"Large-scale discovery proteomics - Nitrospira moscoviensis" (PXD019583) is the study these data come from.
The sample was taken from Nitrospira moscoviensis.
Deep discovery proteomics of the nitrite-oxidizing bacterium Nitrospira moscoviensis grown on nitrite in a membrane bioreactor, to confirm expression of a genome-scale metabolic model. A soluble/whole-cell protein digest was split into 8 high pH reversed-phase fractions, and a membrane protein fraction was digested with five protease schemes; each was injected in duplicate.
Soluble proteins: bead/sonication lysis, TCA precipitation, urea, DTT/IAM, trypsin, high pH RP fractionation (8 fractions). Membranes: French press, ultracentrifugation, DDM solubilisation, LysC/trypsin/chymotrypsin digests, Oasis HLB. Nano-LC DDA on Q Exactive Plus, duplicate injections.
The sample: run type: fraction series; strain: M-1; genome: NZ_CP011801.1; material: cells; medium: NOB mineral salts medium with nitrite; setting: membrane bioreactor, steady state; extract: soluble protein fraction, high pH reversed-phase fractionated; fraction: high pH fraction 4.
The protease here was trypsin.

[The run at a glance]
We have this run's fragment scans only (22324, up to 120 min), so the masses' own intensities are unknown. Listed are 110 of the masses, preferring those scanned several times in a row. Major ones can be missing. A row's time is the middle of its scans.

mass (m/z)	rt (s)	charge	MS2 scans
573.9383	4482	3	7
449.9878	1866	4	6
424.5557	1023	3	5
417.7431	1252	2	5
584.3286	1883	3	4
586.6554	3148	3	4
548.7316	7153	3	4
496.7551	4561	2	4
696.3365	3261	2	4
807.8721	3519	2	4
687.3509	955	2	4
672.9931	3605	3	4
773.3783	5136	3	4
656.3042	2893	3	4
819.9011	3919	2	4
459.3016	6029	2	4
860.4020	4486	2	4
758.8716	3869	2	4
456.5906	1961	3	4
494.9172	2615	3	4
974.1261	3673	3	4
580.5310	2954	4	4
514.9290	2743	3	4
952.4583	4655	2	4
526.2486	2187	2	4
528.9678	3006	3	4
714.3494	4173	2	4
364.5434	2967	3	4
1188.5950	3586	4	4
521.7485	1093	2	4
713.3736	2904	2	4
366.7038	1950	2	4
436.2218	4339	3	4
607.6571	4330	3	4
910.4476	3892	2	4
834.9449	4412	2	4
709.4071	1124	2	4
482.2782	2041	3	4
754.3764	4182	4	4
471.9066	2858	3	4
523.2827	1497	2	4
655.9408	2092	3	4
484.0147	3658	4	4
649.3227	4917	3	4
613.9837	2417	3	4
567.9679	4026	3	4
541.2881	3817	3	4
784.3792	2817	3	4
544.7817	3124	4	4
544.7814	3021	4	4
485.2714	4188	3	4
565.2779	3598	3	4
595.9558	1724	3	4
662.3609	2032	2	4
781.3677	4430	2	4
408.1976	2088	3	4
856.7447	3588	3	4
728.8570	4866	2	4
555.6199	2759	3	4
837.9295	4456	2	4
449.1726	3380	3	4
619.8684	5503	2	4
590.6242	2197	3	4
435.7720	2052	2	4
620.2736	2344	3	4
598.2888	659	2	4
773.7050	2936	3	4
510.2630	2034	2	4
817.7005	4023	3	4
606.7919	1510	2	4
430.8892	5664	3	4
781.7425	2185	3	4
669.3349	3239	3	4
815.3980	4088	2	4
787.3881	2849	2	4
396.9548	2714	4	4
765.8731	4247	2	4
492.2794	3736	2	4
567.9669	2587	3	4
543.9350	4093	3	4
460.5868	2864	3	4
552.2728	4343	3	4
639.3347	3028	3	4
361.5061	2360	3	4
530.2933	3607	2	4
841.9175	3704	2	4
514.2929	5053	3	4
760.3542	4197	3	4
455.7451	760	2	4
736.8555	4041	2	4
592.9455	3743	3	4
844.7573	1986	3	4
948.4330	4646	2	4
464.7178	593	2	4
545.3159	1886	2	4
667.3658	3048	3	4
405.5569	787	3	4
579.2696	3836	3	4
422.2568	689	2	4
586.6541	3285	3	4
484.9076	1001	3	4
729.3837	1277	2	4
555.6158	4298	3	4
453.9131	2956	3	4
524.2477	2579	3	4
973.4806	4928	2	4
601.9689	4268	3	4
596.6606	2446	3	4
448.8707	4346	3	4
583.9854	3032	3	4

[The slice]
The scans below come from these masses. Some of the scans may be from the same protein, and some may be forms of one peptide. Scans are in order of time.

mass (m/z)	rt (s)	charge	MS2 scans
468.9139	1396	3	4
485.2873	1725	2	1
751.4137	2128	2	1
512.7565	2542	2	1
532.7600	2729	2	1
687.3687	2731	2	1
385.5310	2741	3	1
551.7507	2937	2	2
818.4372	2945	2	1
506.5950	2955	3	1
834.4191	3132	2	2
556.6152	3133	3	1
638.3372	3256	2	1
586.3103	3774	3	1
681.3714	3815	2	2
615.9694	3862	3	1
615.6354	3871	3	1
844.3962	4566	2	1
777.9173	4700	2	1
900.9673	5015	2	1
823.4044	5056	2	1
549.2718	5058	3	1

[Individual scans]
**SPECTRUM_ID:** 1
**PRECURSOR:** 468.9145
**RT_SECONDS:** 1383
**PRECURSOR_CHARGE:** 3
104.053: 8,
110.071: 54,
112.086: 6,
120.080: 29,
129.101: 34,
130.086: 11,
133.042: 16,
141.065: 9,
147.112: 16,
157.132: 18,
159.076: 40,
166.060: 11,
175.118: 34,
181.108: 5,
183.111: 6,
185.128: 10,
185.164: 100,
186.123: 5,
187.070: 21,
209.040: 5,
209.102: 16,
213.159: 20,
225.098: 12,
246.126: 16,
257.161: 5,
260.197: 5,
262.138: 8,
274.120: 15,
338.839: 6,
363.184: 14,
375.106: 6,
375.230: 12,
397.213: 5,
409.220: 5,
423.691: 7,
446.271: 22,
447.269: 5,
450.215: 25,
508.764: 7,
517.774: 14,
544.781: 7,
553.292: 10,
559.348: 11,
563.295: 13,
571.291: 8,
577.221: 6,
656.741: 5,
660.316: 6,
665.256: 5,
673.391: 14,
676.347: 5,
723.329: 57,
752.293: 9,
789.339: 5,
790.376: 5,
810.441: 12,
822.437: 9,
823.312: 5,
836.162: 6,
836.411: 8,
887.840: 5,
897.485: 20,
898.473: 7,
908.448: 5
Putative IDs:
#1 DALAHSHNLATVR (99%)
Fragment matches: 175.118 = y1, 375.230 = y3, 446.271 = y4, 559.348 = y5, 673.391 = y6, 810.441 = y7, 897.485 = y8, 517.774 = y9 2+, 553.292 = y10 2+, 187.070 = b2, 423.691 = b8 2+, 257.161 = y2-NH3, 397.213 = y7-NH3 2+, 508.764 = y9-H2O 2+, 544.781 = y10-NH3 2+, 159.076 = a2, 110.071 = immonium H, 112.086 = immonium R-NH3
Probably mixed in: VIC[+57.0215]LSTDK, 2+, precursor 468.24. Ions: 147.112 = y1, 213.159 = b2, 262.138 = y2, 363.184 = y3, 450.215 = y4, 563.295 = y5, 723.329 = y6, 836.411 = y7

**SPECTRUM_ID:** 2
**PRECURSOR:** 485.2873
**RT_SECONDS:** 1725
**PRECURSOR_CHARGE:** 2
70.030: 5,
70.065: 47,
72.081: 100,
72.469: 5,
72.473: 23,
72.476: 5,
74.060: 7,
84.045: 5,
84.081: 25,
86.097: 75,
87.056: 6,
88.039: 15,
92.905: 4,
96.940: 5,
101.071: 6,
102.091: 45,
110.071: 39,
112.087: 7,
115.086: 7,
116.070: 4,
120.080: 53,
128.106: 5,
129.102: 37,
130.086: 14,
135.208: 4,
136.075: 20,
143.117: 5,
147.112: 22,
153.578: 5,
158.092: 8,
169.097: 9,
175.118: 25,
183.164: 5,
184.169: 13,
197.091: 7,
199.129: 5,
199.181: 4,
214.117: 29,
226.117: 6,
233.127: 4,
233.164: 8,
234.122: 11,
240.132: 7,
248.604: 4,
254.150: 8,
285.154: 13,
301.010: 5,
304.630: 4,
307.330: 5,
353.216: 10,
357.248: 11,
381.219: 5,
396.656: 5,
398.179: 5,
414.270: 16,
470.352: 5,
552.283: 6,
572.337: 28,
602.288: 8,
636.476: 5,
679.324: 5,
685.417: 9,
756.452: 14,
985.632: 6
Putative IDs:
#1 VNAISAGPIK (99%)
Fragment matches: 147.112 = y1, 357.248 = y3, 414.270 = y4, 572.337 = y6, 685.417 = y7, 756.452 = y8, 214.117 = b2, 285.154 = b3, 129.102 = y1-H2O, 130.086 = y1-NH3, 197.091 = b2-NH3, 226.117 = int. AGP, 70.065 = immonium P, 72.081 = immonium V, 84.081 = immonium K-NH3, 86.097 = immonium L/I, 87.056 = immonium N

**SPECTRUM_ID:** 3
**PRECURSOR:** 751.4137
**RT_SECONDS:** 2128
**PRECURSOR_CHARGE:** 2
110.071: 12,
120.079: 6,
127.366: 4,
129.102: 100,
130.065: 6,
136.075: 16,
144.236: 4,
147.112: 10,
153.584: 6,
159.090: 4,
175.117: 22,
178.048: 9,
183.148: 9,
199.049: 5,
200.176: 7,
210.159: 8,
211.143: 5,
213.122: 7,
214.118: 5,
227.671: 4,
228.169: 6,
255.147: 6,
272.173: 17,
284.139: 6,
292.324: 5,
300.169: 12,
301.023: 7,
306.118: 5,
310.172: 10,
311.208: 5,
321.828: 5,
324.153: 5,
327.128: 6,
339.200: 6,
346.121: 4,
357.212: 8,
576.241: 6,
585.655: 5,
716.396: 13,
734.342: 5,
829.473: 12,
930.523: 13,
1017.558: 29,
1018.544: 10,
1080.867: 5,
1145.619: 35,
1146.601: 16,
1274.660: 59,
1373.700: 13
Putative IDs:
#1 KVEGASTITQQLAR (99%)
Fragment matches: 175.117 = y1, 716.396 = y6, 829.473 = y7, 930.523 = y8, 1017.558 = y9, 1145.619 = y11, 1274.660 = y12, 228.169 = b2, 357.212 = b3, 210.159 = b2-H2O, 211.143 = b2-NH3, 339.200 = b3-H2O, 200.176 = a2

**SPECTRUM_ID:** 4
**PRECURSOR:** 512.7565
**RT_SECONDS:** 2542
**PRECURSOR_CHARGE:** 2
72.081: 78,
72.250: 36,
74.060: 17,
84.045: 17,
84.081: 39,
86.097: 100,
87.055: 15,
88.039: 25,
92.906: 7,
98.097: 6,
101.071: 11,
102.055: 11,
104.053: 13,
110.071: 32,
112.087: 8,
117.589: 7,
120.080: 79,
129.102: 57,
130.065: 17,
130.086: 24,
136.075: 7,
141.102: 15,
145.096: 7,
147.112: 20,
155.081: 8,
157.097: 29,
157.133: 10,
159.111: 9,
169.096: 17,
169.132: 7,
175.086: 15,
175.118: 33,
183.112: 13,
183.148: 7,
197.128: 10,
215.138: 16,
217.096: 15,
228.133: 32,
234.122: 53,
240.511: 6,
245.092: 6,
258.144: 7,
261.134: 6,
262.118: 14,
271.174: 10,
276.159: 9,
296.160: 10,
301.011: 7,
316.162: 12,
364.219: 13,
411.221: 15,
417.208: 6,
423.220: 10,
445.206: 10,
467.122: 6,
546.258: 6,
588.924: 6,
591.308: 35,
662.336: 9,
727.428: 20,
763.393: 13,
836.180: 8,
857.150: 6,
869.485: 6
Putative IDs:
#1 NFTAPAFEK (99%)
Fragment matches: 147.112 = y1, 276.159 = y2, 423.220 = y3, 591.308 = y5, 296.160 = y5 2+, 763.393 = y7, 262.118 = b2, 129.102 = y1-H2O, 130.086 = y1-NH3, 258.144 = y2-H2O, 245.092 = b2-NH3, 87.055 = a1, 234.122 = a2, 316.162 = int. PAF, 417.208 = int. FTAP, 445.206 = int. PAFE, 74.060 = immonium T, 84.045 = immonium E-H2O, 84.081 = immonium K-NH3, 102.055 = immonium E, 120.080 = immonium F

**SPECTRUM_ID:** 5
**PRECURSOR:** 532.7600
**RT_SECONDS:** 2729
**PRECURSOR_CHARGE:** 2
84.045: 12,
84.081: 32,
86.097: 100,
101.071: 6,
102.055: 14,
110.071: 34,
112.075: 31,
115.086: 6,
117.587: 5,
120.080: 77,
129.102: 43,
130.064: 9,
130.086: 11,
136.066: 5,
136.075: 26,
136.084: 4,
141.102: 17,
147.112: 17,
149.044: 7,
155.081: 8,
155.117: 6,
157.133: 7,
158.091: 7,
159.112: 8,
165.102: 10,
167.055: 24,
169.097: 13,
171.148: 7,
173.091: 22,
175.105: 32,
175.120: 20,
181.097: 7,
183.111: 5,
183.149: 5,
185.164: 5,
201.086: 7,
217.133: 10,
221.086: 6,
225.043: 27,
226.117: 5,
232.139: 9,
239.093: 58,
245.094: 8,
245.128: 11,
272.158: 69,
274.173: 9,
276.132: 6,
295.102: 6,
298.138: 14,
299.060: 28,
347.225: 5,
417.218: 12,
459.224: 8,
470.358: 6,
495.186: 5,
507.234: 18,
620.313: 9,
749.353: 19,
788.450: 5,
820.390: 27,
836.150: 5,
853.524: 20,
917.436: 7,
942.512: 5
Putative IDs:
#1 FPAELSGGMR (99%)
Fragment matches: 175.120 = y1, 507.234 = y5, 620.313 = y6, 749.353 = y7, 820.390 = y8, 917.436 = y9, 459.224 = y9 2+, 245.128 = b2, 158.091 = y1-NH3, 217.133 = a2, 298.138 = int. PAE, 84.045 = immonium E-H2O, 86.097 = immonium L/I, 102.055 = immonium E, 120.080 = immonium F

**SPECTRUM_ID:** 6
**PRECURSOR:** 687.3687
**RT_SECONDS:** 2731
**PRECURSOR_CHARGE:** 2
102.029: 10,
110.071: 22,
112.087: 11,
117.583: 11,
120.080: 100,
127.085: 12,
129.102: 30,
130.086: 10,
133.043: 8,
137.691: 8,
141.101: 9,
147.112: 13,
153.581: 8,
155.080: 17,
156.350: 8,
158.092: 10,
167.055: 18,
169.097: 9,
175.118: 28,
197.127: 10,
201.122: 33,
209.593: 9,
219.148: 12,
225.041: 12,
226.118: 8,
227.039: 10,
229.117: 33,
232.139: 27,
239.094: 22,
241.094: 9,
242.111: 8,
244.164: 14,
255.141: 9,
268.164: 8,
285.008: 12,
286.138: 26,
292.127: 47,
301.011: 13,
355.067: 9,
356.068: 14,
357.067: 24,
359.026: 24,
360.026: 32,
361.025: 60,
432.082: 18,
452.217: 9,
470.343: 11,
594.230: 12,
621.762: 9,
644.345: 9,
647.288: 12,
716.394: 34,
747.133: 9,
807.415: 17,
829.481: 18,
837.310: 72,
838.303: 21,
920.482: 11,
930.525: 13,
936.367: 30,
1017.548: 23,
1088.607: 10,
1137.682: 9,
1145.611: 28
Compared with scan 3, this peptide measures about 128.09 Da lighter. The peaks in common include that scan's y1, y6, y7, y8, y9 and y11. Shifted by that mass: scan 3's b3 to 229.117 (b2 here).
Putative IDs:
#1 VEGASTITQQLAR (99%)
Fragment matches: 175.118 = y1, 716.394 = y6, 829.481 = y7, 930.525 = y8, 1017.548 = y9, 1088.607 = y10, 1145.611 = y11, 229.117 = b2, 286.138 = b3, 158.092 = y1-NH3, 201.122 = a2, 112.087 = immonium R-NH3

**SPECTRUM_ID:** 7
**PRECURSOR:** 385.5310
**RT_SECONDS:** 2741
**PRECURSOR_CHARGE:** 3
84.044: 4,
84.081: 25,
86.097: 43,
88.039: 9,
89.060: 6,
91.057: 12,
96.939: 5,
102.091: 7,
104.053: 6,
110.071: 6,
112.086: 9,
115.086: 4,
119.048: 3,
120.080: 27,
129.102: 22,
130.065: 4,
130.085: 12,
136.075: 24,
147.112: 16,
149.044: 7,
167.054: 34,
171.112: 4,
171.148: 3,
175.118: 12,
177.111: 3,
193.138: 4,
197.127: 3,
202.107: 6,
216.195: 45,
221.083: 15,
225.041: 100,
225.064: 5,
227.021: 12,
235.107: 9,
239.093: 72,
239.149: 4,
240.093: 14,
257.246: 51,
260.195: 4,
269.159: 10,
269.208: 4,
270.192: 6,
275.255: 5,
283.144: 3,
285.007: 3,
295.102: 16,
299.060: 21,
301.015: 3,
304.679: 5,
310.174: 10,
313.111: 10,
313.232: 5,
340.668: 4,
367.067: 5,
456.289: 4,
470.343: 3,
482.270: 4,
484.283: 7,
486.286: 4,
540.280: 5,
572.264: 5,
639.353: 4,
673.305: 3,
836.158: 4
Putative IDs:
#1 RLDPTDFYK (99%)
Fragment matches: 147.112 = y1, 310.174 = y2, 572.264 = y4, 270.192 = b2, 482.270 = b4, 129.102 = y1-H2O, 130.085 = y1-NH3, 340.668 = b6-H2O 2+, 84.081 = immonium K-NH3, 86.097 = immonium L/I, 88.039 = immonium D, 112.086 = immonium R-NH3, 120.080 = immonium F, 136.075 = immonium Y

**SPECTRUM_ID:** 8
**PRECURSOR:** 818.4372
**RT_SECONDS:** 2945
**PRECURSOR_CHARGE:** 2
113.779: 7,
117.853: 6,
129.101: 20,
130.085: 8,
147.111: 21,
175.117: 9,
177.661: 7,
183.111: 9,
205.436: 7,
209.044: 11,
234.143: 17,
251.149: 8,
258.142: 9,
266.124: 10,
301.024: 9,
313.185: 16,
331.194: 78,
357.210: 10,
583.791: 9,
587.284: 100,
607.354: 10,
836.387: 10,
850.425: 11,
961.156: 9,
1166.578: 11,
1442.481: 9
Putative IDs:
#1 VTVGLHQDLLNDPSK (99%)
Fragment matches: 147.111 = y1, 234.143 = y2, 331.194 = y3, 1166.578 = y10, 583.791 = y10 2+, 357.210 = b4, 607.354 = b6, 850.425 = b8, 129.101 = y1-H2O, 130.085 = y1-NH3, 313.185 = y3-H2O, 183.111 = b2-H2O, 251.149 = int. LH, 258.142 = int. TVG, 266.124 = int. HQ

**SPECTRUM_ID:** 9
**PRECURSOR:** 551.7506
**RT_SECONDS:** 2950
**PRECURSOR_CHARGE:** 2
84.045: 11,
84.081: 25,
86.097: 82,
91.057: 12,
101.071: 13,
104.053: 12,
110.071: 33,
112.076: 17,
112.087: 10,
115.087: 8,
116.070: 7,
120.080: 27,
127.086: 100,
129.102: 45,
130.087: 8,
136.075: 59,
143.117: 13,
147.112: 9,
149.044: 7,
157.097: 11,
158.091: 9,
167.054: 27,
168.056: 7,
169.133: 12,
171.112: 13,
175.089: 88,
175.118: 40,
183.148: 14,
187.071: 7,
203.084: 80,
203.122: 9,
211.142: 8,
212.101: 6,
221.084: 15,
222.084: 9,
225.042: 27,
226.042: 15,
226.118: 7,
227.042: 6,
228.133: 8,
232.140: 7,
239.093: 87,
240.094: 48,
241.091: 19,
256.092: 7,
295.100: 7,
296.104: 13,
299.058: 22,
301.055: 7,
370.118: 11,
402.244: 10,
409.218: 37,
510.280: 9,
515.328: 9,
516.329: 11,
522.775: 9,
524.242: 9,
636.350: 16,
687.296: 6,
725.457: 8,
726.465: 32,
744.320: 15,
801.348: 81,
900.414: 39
Putative IDs:
#1 AMVGGYDFSR (99%)
Fragment matches: 175.118 = y1, 409.218 = y3, 524.242 = y4, 744.320 = y6, 801.348 = y7, 900.414 = y8, 203.084 = b2, 158.091 = y1-NH3, 175.089 = a2, 104.053 = immonium M, 112.087 = immonium R-NH3, 120.080 = immonium F, 136.075 = immonium Y

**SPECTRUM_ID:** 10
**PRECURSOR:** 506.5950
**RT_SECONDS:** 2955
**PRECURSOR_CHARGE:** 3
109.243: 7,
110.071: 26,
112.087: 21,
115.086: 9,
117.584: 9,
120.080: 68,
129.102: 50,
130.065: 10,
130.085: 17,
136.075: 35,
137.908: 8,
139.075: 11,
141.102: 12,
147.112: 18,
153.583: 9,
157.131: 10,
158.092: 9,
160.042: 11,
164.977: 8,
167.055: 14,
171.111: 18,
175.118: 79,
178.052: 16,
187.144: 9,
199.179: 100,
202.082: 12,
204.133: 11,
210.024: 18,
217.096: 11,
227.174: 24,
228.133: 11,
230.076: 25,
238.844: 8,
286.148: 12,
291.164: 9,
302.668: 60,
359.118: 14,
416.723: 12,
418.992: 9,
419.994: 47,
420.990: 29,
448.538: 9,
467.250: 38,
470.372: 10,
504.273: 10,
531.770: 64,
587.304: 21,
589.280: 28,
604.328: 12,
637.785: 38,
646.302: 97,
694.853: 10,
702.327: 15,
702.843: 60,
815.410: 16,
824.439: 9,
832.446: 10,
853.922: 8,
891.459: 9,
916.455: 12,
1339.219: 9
Putative IDs:
#1 ILNDETLDC[+57.0215]LRR (99%)
Fragment matches: 175.118 = y1, 604.328 = y4, 302.668 = y4 2+, 832.446 = y6, 416.723 = y6 2+, 467.250 = y7 2+, 531.770 = y8 2+, 589.280 = y9 2+, 646.302 = y10 2+, 702.843 = y11 2+, 227.174 = b2, 158.092 = y1-NH3, 587.304 = y4-NH3, 702.327 = y5-NH3, 815.410 = y6-NH3, 916.455 = y7-NH3, 637.785 = y10-NH3 2+, 199.179 = a2, 202.082 = int. ND-CO, 228.133 = int. LN, 230.076 = int. ND, 359.118 = int. NDE, 112.087 = immonium R-NH3

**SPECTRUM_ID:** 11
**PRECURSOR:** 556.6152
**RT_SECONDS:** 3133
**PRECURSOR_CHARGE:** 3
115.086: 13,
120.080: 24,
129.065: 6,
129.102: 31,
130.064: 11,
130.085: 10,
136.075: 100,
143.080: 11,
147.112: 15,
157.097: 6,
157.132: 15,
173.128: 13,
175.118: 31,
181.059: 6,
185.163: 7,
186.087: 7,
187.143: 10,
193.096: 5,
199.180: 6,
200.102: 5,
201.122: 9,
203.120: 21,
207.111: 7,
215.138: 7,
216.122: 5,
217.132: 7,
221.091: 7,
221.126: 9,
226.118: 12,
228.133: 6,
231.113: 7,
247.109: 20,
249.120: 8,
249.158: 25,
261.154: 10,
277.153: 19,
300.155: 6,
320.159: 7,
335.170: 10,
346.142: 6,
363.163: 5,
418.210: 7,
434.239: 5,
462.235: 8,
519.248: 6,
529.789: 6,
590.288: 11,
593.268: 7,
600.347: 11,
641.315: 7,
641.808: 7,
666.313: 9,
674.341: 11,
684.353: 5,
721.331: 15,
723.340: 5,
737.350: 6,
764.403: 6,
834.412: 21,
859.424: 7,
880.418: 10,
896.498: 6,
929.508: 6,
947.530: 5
Putative IDs:
#1 AAGYVIYAGQGNLENK (99%)
Fragment matches: 147.112 = y1, 261.154 = y2, 674.341 = y6, 859.424 = y8, 143.080 = b2, 200.102 = b3, 363.163 = b4, 462.235 = b5, 129.102 = y1-H2O, 130.085 = y1-NH3, 300.155 = y5-H2O 2+, 115.086 = a2, 335.170 = a4, 434.239 = a5, 834.412 = precursor 2+, 320.159 = int. GYV, 136.075 = immonium Y

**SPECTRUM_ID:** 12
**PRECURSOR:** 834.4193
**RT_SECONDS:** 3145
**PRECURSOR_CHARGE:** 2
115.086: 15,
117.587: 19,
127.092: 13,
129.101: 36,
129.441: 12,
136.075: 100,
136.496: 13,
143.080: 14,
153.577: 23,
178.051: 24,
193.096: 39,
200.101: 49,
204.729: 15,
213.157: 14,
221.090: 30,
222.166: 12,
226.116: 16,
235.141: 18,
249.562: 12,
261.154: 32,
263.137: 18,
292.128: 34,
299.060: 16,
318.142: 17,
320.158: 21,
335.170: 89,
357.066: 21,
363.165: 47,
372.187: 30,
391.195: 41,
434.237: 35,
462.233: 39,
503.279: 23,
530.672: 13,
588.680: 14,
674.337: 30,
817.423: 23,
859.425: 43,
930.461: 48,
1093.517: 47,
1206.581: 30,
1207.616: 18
Same neutral mass as scan 11, at another charge and at about the same time. Recurring here: scan 11's b2, b3, b4, b5, y2, y6 and y8.
Putative IDs:
#1 AAGYVIYAGQGNLENK (99%)
Fragment matches: 261.154 = y2, 503.279 = y4, 674.337 = y6, 859.425 = y8, 930.461 = y9, 1093.517 = y10, 143.080 = b2, 200.101 = b3, 363.165 = b4, 462.233 = b5, 129.101 = y1-H2O, 372.187 = y3-H2O, 115.086 = a2, 335.170 = a4, 434.237 = a5, 193.096 = int. GY-CO, 213.157 = int. VI, 221.090 = int. GY, 235.141 = int. YV-CO, 263.137 = int. YV, 292.128 = int. AGY, 320.158 = int. GYV, 391.195 = int. AGYV, 136.075 = immonium Y

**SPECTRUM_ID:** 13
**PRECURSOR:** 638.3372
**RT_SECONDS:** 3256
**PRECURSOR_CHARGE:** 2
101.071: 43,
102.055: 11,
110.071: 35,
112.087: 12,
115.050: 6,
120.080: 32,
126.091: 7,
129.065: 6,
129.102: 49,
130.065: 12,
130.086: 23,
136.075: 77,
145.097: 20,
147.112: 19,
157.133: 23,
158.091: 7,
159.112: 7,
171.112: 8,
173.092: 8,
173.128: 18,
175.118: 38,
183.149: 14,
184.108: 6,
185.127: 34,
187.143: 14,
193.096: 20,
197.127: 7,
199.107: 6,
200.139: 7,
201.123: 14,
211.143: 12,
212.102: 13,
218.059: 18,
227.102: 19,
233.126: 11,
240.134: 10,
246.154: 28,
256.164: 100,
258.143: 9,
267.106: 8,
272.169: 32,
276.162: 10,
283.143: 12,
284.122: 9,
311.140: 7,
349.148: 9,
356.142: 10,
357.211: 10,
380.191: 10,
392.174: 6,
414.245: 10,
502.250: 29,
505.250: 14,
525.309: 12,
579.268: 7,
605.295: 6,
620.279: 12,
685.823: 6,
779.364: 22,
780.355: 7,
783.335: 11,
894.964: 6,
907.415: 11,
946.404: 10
Putative IDs:
#1 ALALQSSFPDAR (99%)
Fragment matches: 175.118 = y1, 246.154 = y2, 605.295 = y5, 779.364 = y7, 907.415 = y8, 185.127 = b2, 256.164 = b3, 158.091 = y1-NH3, 157.133 = a2, 284.122 = int. PDA, 101.071 = immonium Q, 112.087 = immonium R-NH3, 120.080 = immonium F

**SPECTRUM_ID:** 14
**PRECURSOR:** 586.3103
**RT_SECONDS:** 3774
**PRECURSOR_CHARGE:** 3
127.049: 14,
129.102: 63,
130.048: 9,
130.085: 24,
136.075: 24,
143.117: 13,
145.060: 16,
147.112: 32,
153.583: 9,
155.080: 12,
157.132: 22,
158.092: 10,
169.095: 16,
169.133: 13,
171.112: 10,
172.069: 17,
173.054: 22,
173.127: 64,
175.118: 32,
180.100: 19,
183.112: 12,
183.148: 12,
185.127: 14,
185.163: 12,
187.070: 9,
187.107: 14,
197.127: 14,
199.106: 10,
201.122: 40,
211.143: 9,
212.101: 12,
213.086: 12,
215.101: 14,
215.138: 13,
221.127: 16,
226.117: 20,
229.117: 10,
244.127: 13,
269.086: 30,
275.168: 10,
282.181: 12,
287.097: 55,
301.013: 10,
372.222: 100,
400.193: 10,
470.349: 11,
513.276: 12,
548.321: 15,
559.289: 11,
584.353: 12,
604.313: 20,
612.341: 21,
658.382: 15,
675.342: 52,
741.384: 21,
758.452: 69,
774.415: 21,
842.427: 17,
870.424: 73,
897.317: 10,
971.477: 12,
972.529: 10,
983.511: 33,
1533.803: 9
Putative IDs:
#1 LRENVEELVATMPGAK (99%)
Fragment matches: 147.112 = y1, 275.168 = y3, 372.222 = y4, 604.313 = y6, 675.342 = y7, 774.415 = y8, 513.276 = b4, 612.341 = b5, 741.384 = b6, 870.424 = b7, 983.511 = b8, 129.102 = y1-H2O, 130.085 = y1-NH3, 201.122 = y2-NH3, 842.427 = a7, 226.117 = int. PGA, 400.193 = int. REN

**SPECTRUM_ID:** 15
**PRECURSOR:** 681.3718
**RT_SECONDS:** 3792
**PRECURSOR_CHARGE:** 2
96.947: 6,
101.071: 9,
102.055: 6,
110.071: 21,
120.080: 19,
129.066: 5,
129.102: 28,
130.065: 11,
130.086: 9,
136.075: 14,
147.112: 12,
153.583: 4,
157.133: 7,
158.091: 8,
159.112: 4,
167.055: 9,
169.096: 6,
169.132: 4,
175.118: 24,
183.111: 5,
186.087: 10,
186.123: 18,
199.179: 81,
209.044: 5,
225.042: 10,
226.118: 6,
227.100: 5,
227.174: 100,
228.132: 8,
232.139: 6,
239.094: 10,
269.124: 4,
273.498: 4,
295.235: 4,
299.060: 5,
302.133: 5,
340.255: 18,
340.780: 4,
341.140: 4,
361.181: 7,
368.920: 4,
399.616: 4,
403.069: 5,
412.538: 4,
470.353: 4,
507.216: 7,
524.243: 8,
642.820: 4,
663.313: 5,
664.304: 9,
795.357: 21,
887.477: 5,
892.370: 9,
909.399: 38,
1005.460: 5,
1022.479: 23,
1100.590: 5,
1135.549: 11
Putative IDs:
#1 ILIINN[+0.9840]GVYGER (95%)
Fragment matches: 175.118 = y1, 361.181 = y3, 524.243 = y4, 795.357 = y7, 909.399 = y8, 1022.479 = y9, 227.174 = b2, 340.255 = b3, 158.091 = y1-NH3, 507.216 = y4-NH3, 892.370 = y8-NH3, 1005.460 = y9-NH3, 199.179 = a2, 228.132 = int. IN, 102.055 = immonium E, 136.075 = immonium Y

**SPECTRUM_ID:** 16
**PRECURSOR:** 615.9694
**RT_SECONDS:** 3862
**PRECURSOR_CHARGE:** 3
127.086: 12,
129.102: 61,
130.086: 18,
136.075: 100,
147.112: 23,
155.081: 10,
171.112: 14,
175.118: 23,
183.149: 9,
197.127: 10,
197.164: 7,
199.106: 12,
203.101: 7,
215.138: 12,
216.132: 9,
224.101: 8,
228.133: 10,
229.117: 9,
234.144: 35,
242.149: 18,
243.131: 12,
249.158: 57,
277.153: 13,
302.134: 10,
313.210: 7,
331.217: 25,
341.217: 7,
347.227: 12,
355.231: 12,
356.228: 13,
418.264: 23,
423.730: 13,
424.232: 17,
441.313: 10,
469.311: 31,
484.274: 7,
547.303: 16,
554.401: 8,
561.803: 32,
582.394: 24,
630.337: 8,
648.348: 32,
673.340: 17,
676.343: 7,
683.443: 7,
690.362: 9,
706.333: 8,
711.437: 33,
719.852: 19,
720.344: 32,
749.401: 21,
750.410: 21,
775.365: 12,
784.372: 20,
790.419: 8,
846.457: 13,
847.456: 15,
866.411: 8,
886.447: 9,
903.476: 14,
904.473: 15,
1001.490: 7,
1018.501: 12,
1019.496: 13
Putative IDs:
#1 LYESGGDYGLVPFDRR selected as M+2 (90%)
Fragment matches: 175.118 = y1, 331.217 = y2, 690.362 = y5, 561.803 = y9 2+, 676.343 = y12 2+, 719.852 = y13 2+, 784.372 = y14 2+, 277.153 = b2, 673.340 = y5-NH3, 775.365 = y14-H2O 2+, 249.158 = a2, 136.075 = immonium Y

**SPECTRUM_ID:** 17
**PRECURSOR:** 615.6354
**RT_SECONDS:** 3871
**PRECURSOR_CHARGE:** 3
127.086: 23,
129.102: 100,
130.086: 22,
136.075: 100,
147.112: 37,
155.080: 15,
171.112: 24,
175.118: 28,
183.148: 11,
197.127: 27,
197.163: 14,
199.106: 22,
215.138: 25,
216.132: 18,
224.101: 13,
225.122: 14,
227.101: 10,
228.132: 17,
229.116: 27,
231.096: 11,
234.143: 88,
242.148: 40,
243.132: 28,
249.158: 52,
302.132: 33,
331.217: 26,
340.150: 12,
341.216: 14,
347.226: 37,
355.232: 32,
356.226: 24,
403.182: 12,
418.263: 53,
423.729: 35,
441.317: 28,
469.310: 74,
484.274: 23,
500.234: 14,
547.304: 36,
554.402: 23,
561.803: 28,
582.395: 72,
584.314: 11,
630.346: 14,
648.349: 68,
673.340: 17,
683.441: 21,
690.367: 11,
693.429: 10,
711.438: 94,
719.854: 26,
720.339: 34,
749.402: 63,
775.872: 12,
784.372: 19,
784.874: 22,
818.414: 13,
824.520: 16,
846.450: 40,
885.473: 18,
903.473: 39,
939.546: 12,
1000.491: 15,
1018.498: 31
Putative IDs:
#1 LYESGGDYGLVPFDRR selected as M+1 (80%)
Fragment matches: 175.118 = y1, 331.217 = y2, 690.367 = y5, 561.803 = y9 2+, 719.854 = y13 2+, 784.372 = y14 2+, 673.340 = y5-NH3, 249.158 = a2, 136.075 = immonium Y, 784.874 = y14 2+ isotope

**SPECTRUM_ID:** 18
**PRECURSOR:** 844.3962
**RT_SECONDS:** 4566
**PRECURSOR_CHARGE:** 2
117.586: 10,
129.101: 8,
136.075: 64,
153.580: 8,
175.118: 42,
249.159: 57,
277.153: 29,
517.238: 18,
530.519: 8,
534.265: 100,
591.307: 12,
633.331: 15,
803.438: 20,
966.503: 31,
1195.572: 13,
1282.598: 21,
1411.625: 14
Putative IDs:
#1 LYESGGDYGLVPFDR (99%)
Fragment matches: 175.118 = y1, 534.265 = y4, 633.331 = y5, 803.438 = y7, 966.503 = y8, 1195.572 = y11, 1282.598 = y12, 1411.625 = y13, 277.153 = b2, 517.238 = y4-NH3, 249.159 = a2, 136.075 = immonium Y

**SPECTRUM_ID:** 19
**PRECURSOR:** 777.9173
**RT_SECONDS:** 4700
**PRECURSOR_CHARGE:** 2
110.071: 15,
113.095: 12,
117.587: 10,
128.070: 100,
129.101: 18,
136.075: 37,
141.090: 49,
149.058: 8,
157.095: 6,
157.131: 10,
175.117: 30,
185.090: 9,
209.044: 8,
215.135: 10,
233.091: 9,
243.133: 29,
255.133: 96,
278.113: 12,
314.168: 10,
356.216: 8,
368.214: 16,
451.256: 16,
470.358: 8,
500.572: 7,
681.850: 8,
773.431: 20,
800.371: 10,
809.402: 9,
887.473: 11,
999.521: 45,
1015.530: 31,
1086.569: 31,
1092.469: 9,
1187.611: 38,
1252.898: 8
Putative IDs: no peptide assigned

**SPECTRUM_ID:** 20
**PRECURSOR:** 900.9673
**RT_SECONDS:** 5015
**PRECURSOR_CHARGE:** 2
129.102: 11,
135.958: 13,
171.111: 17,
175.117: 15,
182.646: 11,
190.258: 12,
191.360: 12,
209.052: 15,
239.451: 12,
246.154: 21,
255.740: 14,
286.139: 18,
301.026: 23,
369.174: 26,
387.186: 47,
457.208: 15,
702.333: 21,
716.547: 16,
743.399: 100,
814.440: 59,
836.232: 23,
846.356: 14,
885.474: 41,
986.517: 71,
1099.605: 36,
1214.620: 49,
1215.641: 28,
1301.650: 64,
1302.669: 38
Putative IDs:
#1 TGIDLSDLTAAPISAEAR (99%)
Fragment matches: 175.117 = y1, 246.154 = y2, 743.399 = y7, 814.440 = y8, 885.474 = y9, 986.517 = y10, 1099.605 = y11, 1214.620 = y12, 1301.650 = y13, 387.186 = b4, 702.333 = b7, 369.174 = b4-H2O, 171.111 = int. GI, 286.139 = int. GID

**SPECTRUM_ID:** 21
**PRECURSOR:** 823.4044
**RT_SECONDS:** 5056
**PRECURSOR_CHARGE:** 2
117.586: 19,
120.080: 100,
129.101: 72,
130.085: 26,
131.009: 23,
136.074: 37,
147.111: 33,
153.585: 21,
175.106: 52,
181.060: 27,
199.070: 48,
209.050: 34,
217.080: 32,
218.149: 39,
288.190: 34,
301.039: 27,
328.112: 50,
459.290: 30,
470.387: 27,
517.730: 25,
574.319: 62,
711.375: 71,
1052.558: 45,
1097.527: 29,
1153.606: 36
Putative IDs:
#1 ESEFTDLLHDIQAK (99%)
Fragment matches: 147.111 = y1, 218.149 = y2, 459.290 = y4, 574.319 = y5, 711.375 = y6, 1052.558 = y9, 1153.606 = y10, 217.080 = b2, 129.101 = y1-H2O, 130.085 = y1-NH3, 199.070 = b2-H2O, 328.112 = b3-H2O, 120.080 = immonium F

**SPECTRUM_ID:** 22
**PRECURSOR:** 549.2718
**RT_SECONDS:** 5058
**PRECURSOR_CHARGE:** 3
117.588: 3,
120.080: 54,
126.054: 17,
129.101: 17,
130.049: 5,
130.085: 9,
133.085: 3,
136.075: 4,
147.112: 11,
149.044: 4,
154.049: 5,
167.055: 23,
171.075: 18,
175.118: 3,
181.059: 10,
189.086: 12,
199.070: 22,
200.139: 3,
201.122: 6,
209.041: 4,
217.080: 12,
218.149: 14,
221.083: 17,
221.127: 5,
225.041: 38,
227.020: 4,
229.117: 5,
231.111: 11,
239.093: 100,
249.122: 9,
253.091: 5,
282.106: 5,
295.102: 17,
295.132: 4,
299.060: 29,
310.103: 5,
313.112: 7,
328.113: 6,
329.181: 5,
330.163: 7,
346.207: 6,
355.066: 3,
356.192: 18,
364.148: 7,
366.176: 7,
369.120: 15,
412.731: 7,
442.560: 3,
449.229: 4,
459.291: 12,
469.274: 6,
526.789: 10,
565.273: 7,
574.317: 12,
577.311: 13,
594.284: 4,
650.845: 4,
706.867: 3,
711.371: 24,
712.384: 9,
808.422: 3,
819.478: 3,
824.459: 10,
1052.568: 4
The same neutral mass as scan 21, at another charge and at about the same time. Shared peaks include scan 21's b2, y1, y2, y4, y5, y6 and y9.
Putative IDs:
#1 ESEFTDLLHDIQAK (99%)
Fragment matches: 147.112 = y1, 218.149 = y2, 346.207 = y3, 459.291 = y4, 574.317 = y5, 711.371 = y6, 356.192 = y6 2+, 824.459 = y7, 412.731 = y7 2+, 469.274 = y8 2+, 1052.568 = y9, 526.789 = y9 2+, 577.311 = y10 2+, 650.845 = y11 2+, 217.080 = b2, 129.101 = y1-H2O, 130.085 = y1-NH3, 200.139 = y2-H2O, 201.122 = y2-NH3, 329.181 = y3-NH3, 199.070 = b2-H2O, 328.113 = b3-H2O, 189.086 = a2, 330.163 = int. TDL, 364.148 = int. SEF, 366.176 = int. LHD, 120.080 = immonium F

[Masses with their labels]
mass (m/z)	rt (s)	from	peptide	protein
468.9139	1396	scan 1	DALAHSHNLATVR	mrcA
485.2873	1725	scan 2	VNAISAGPIK	fabI
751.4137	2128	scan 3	KVEGASTITQQLAR	mrcA
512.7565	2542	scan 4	NFTAPAFEK	Tll0287-like domain-containing protein (A0A0K2GA34)
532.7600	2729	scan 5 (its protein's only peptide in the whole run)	FPAELSGGMR	yrbF (rests on one peptide)
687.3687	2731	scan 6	VEGASTITQQLAR	mrcA
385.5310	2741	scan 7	RLDPTDFYK	mrcA
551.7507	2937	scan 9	AMVGGYDFSR	mrcA
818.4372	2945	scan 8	VTVGLHQDLLNDPSK	Tll0287-like domain-containing protein (A0A0K2GA34)
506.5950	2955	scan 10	ILNDETLDC[+57.0215]LRR	hemB
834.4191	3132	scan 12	AAGYVIYAGQGNLENK	phnW
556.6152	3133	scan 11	AAGYVIYAGQGNLENK	phnW
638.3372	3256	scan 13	ALALQSSFPDAR	Uncharacterized protein (A0A0K2G8E1)
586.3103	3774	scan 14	LRENVEELVATMPGAK	fabI
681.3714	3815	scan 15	ILIINN[+0.9840]GVYGER	phnW
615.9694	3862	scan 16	LYESGGDYGLVPFDRR selected as M+2	Uncharacterized protein (A0A0K2G8E1)
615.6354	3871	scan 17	LYESGGDYGLVPFDRR selected as M+1 (uncertain)	Uncharacterized protein (A0A0K2G8E1), if the peptide is right
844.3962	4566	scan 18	LYESGGDYGLVPFDR	Uncharacterized protein (A0A0K2G8E1)
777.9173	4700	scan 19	no label	-
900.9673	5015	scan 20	TGIDLSDLTAAPISAEAR	Tll0287-like domain-containing protein (A0A0K2GA34)
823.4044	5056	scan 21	ESEFTDLLHDIQAK	phnW
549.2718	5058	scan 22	ESEFTDLLHDIQAK	phnW

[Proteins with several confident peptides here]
- Scans 1, 3, 6, 7 and 9: 5 peptides of Penicillin-binding protein 1A (mrcA, A0A0K2GID9). These scans cover residues 132-145, 461-470, 539-551 and 777-785 of its 800 residues.
- Scans 2 and 14: 2 peptides of Enoyl-[acyl-carrier-protein] reductase [NADH] (fabI, A0A0K2G6S1). These scans cover residues 43-58 and 182-191 of its 259 residues.
- Scans 4, 8 and 20: 3 peptides of Tll0287-like domain-containing protein (NITMOv2_1386, A0A0K2GA34). These scans cover residues 45-59, 63-71 and 81-98 of its 249 residues.
- Scans 11, 12, 15, 21 and 22: 3 peptides of 2-aminoethylphosphonate--pyruvate transaminase (phnW, A0A0K2G858). These scans cover residues 28-41, 81-92 and 316-331 of its 360 residues.
- Scans 13, 16 and 18: 3 peptides of Uncharacterized protein (NITMOv2_0793, A0A0K2G8E1). These scans cover residues 176-187 and 340-355 of its 414 residues. Scan 17 may belong here too.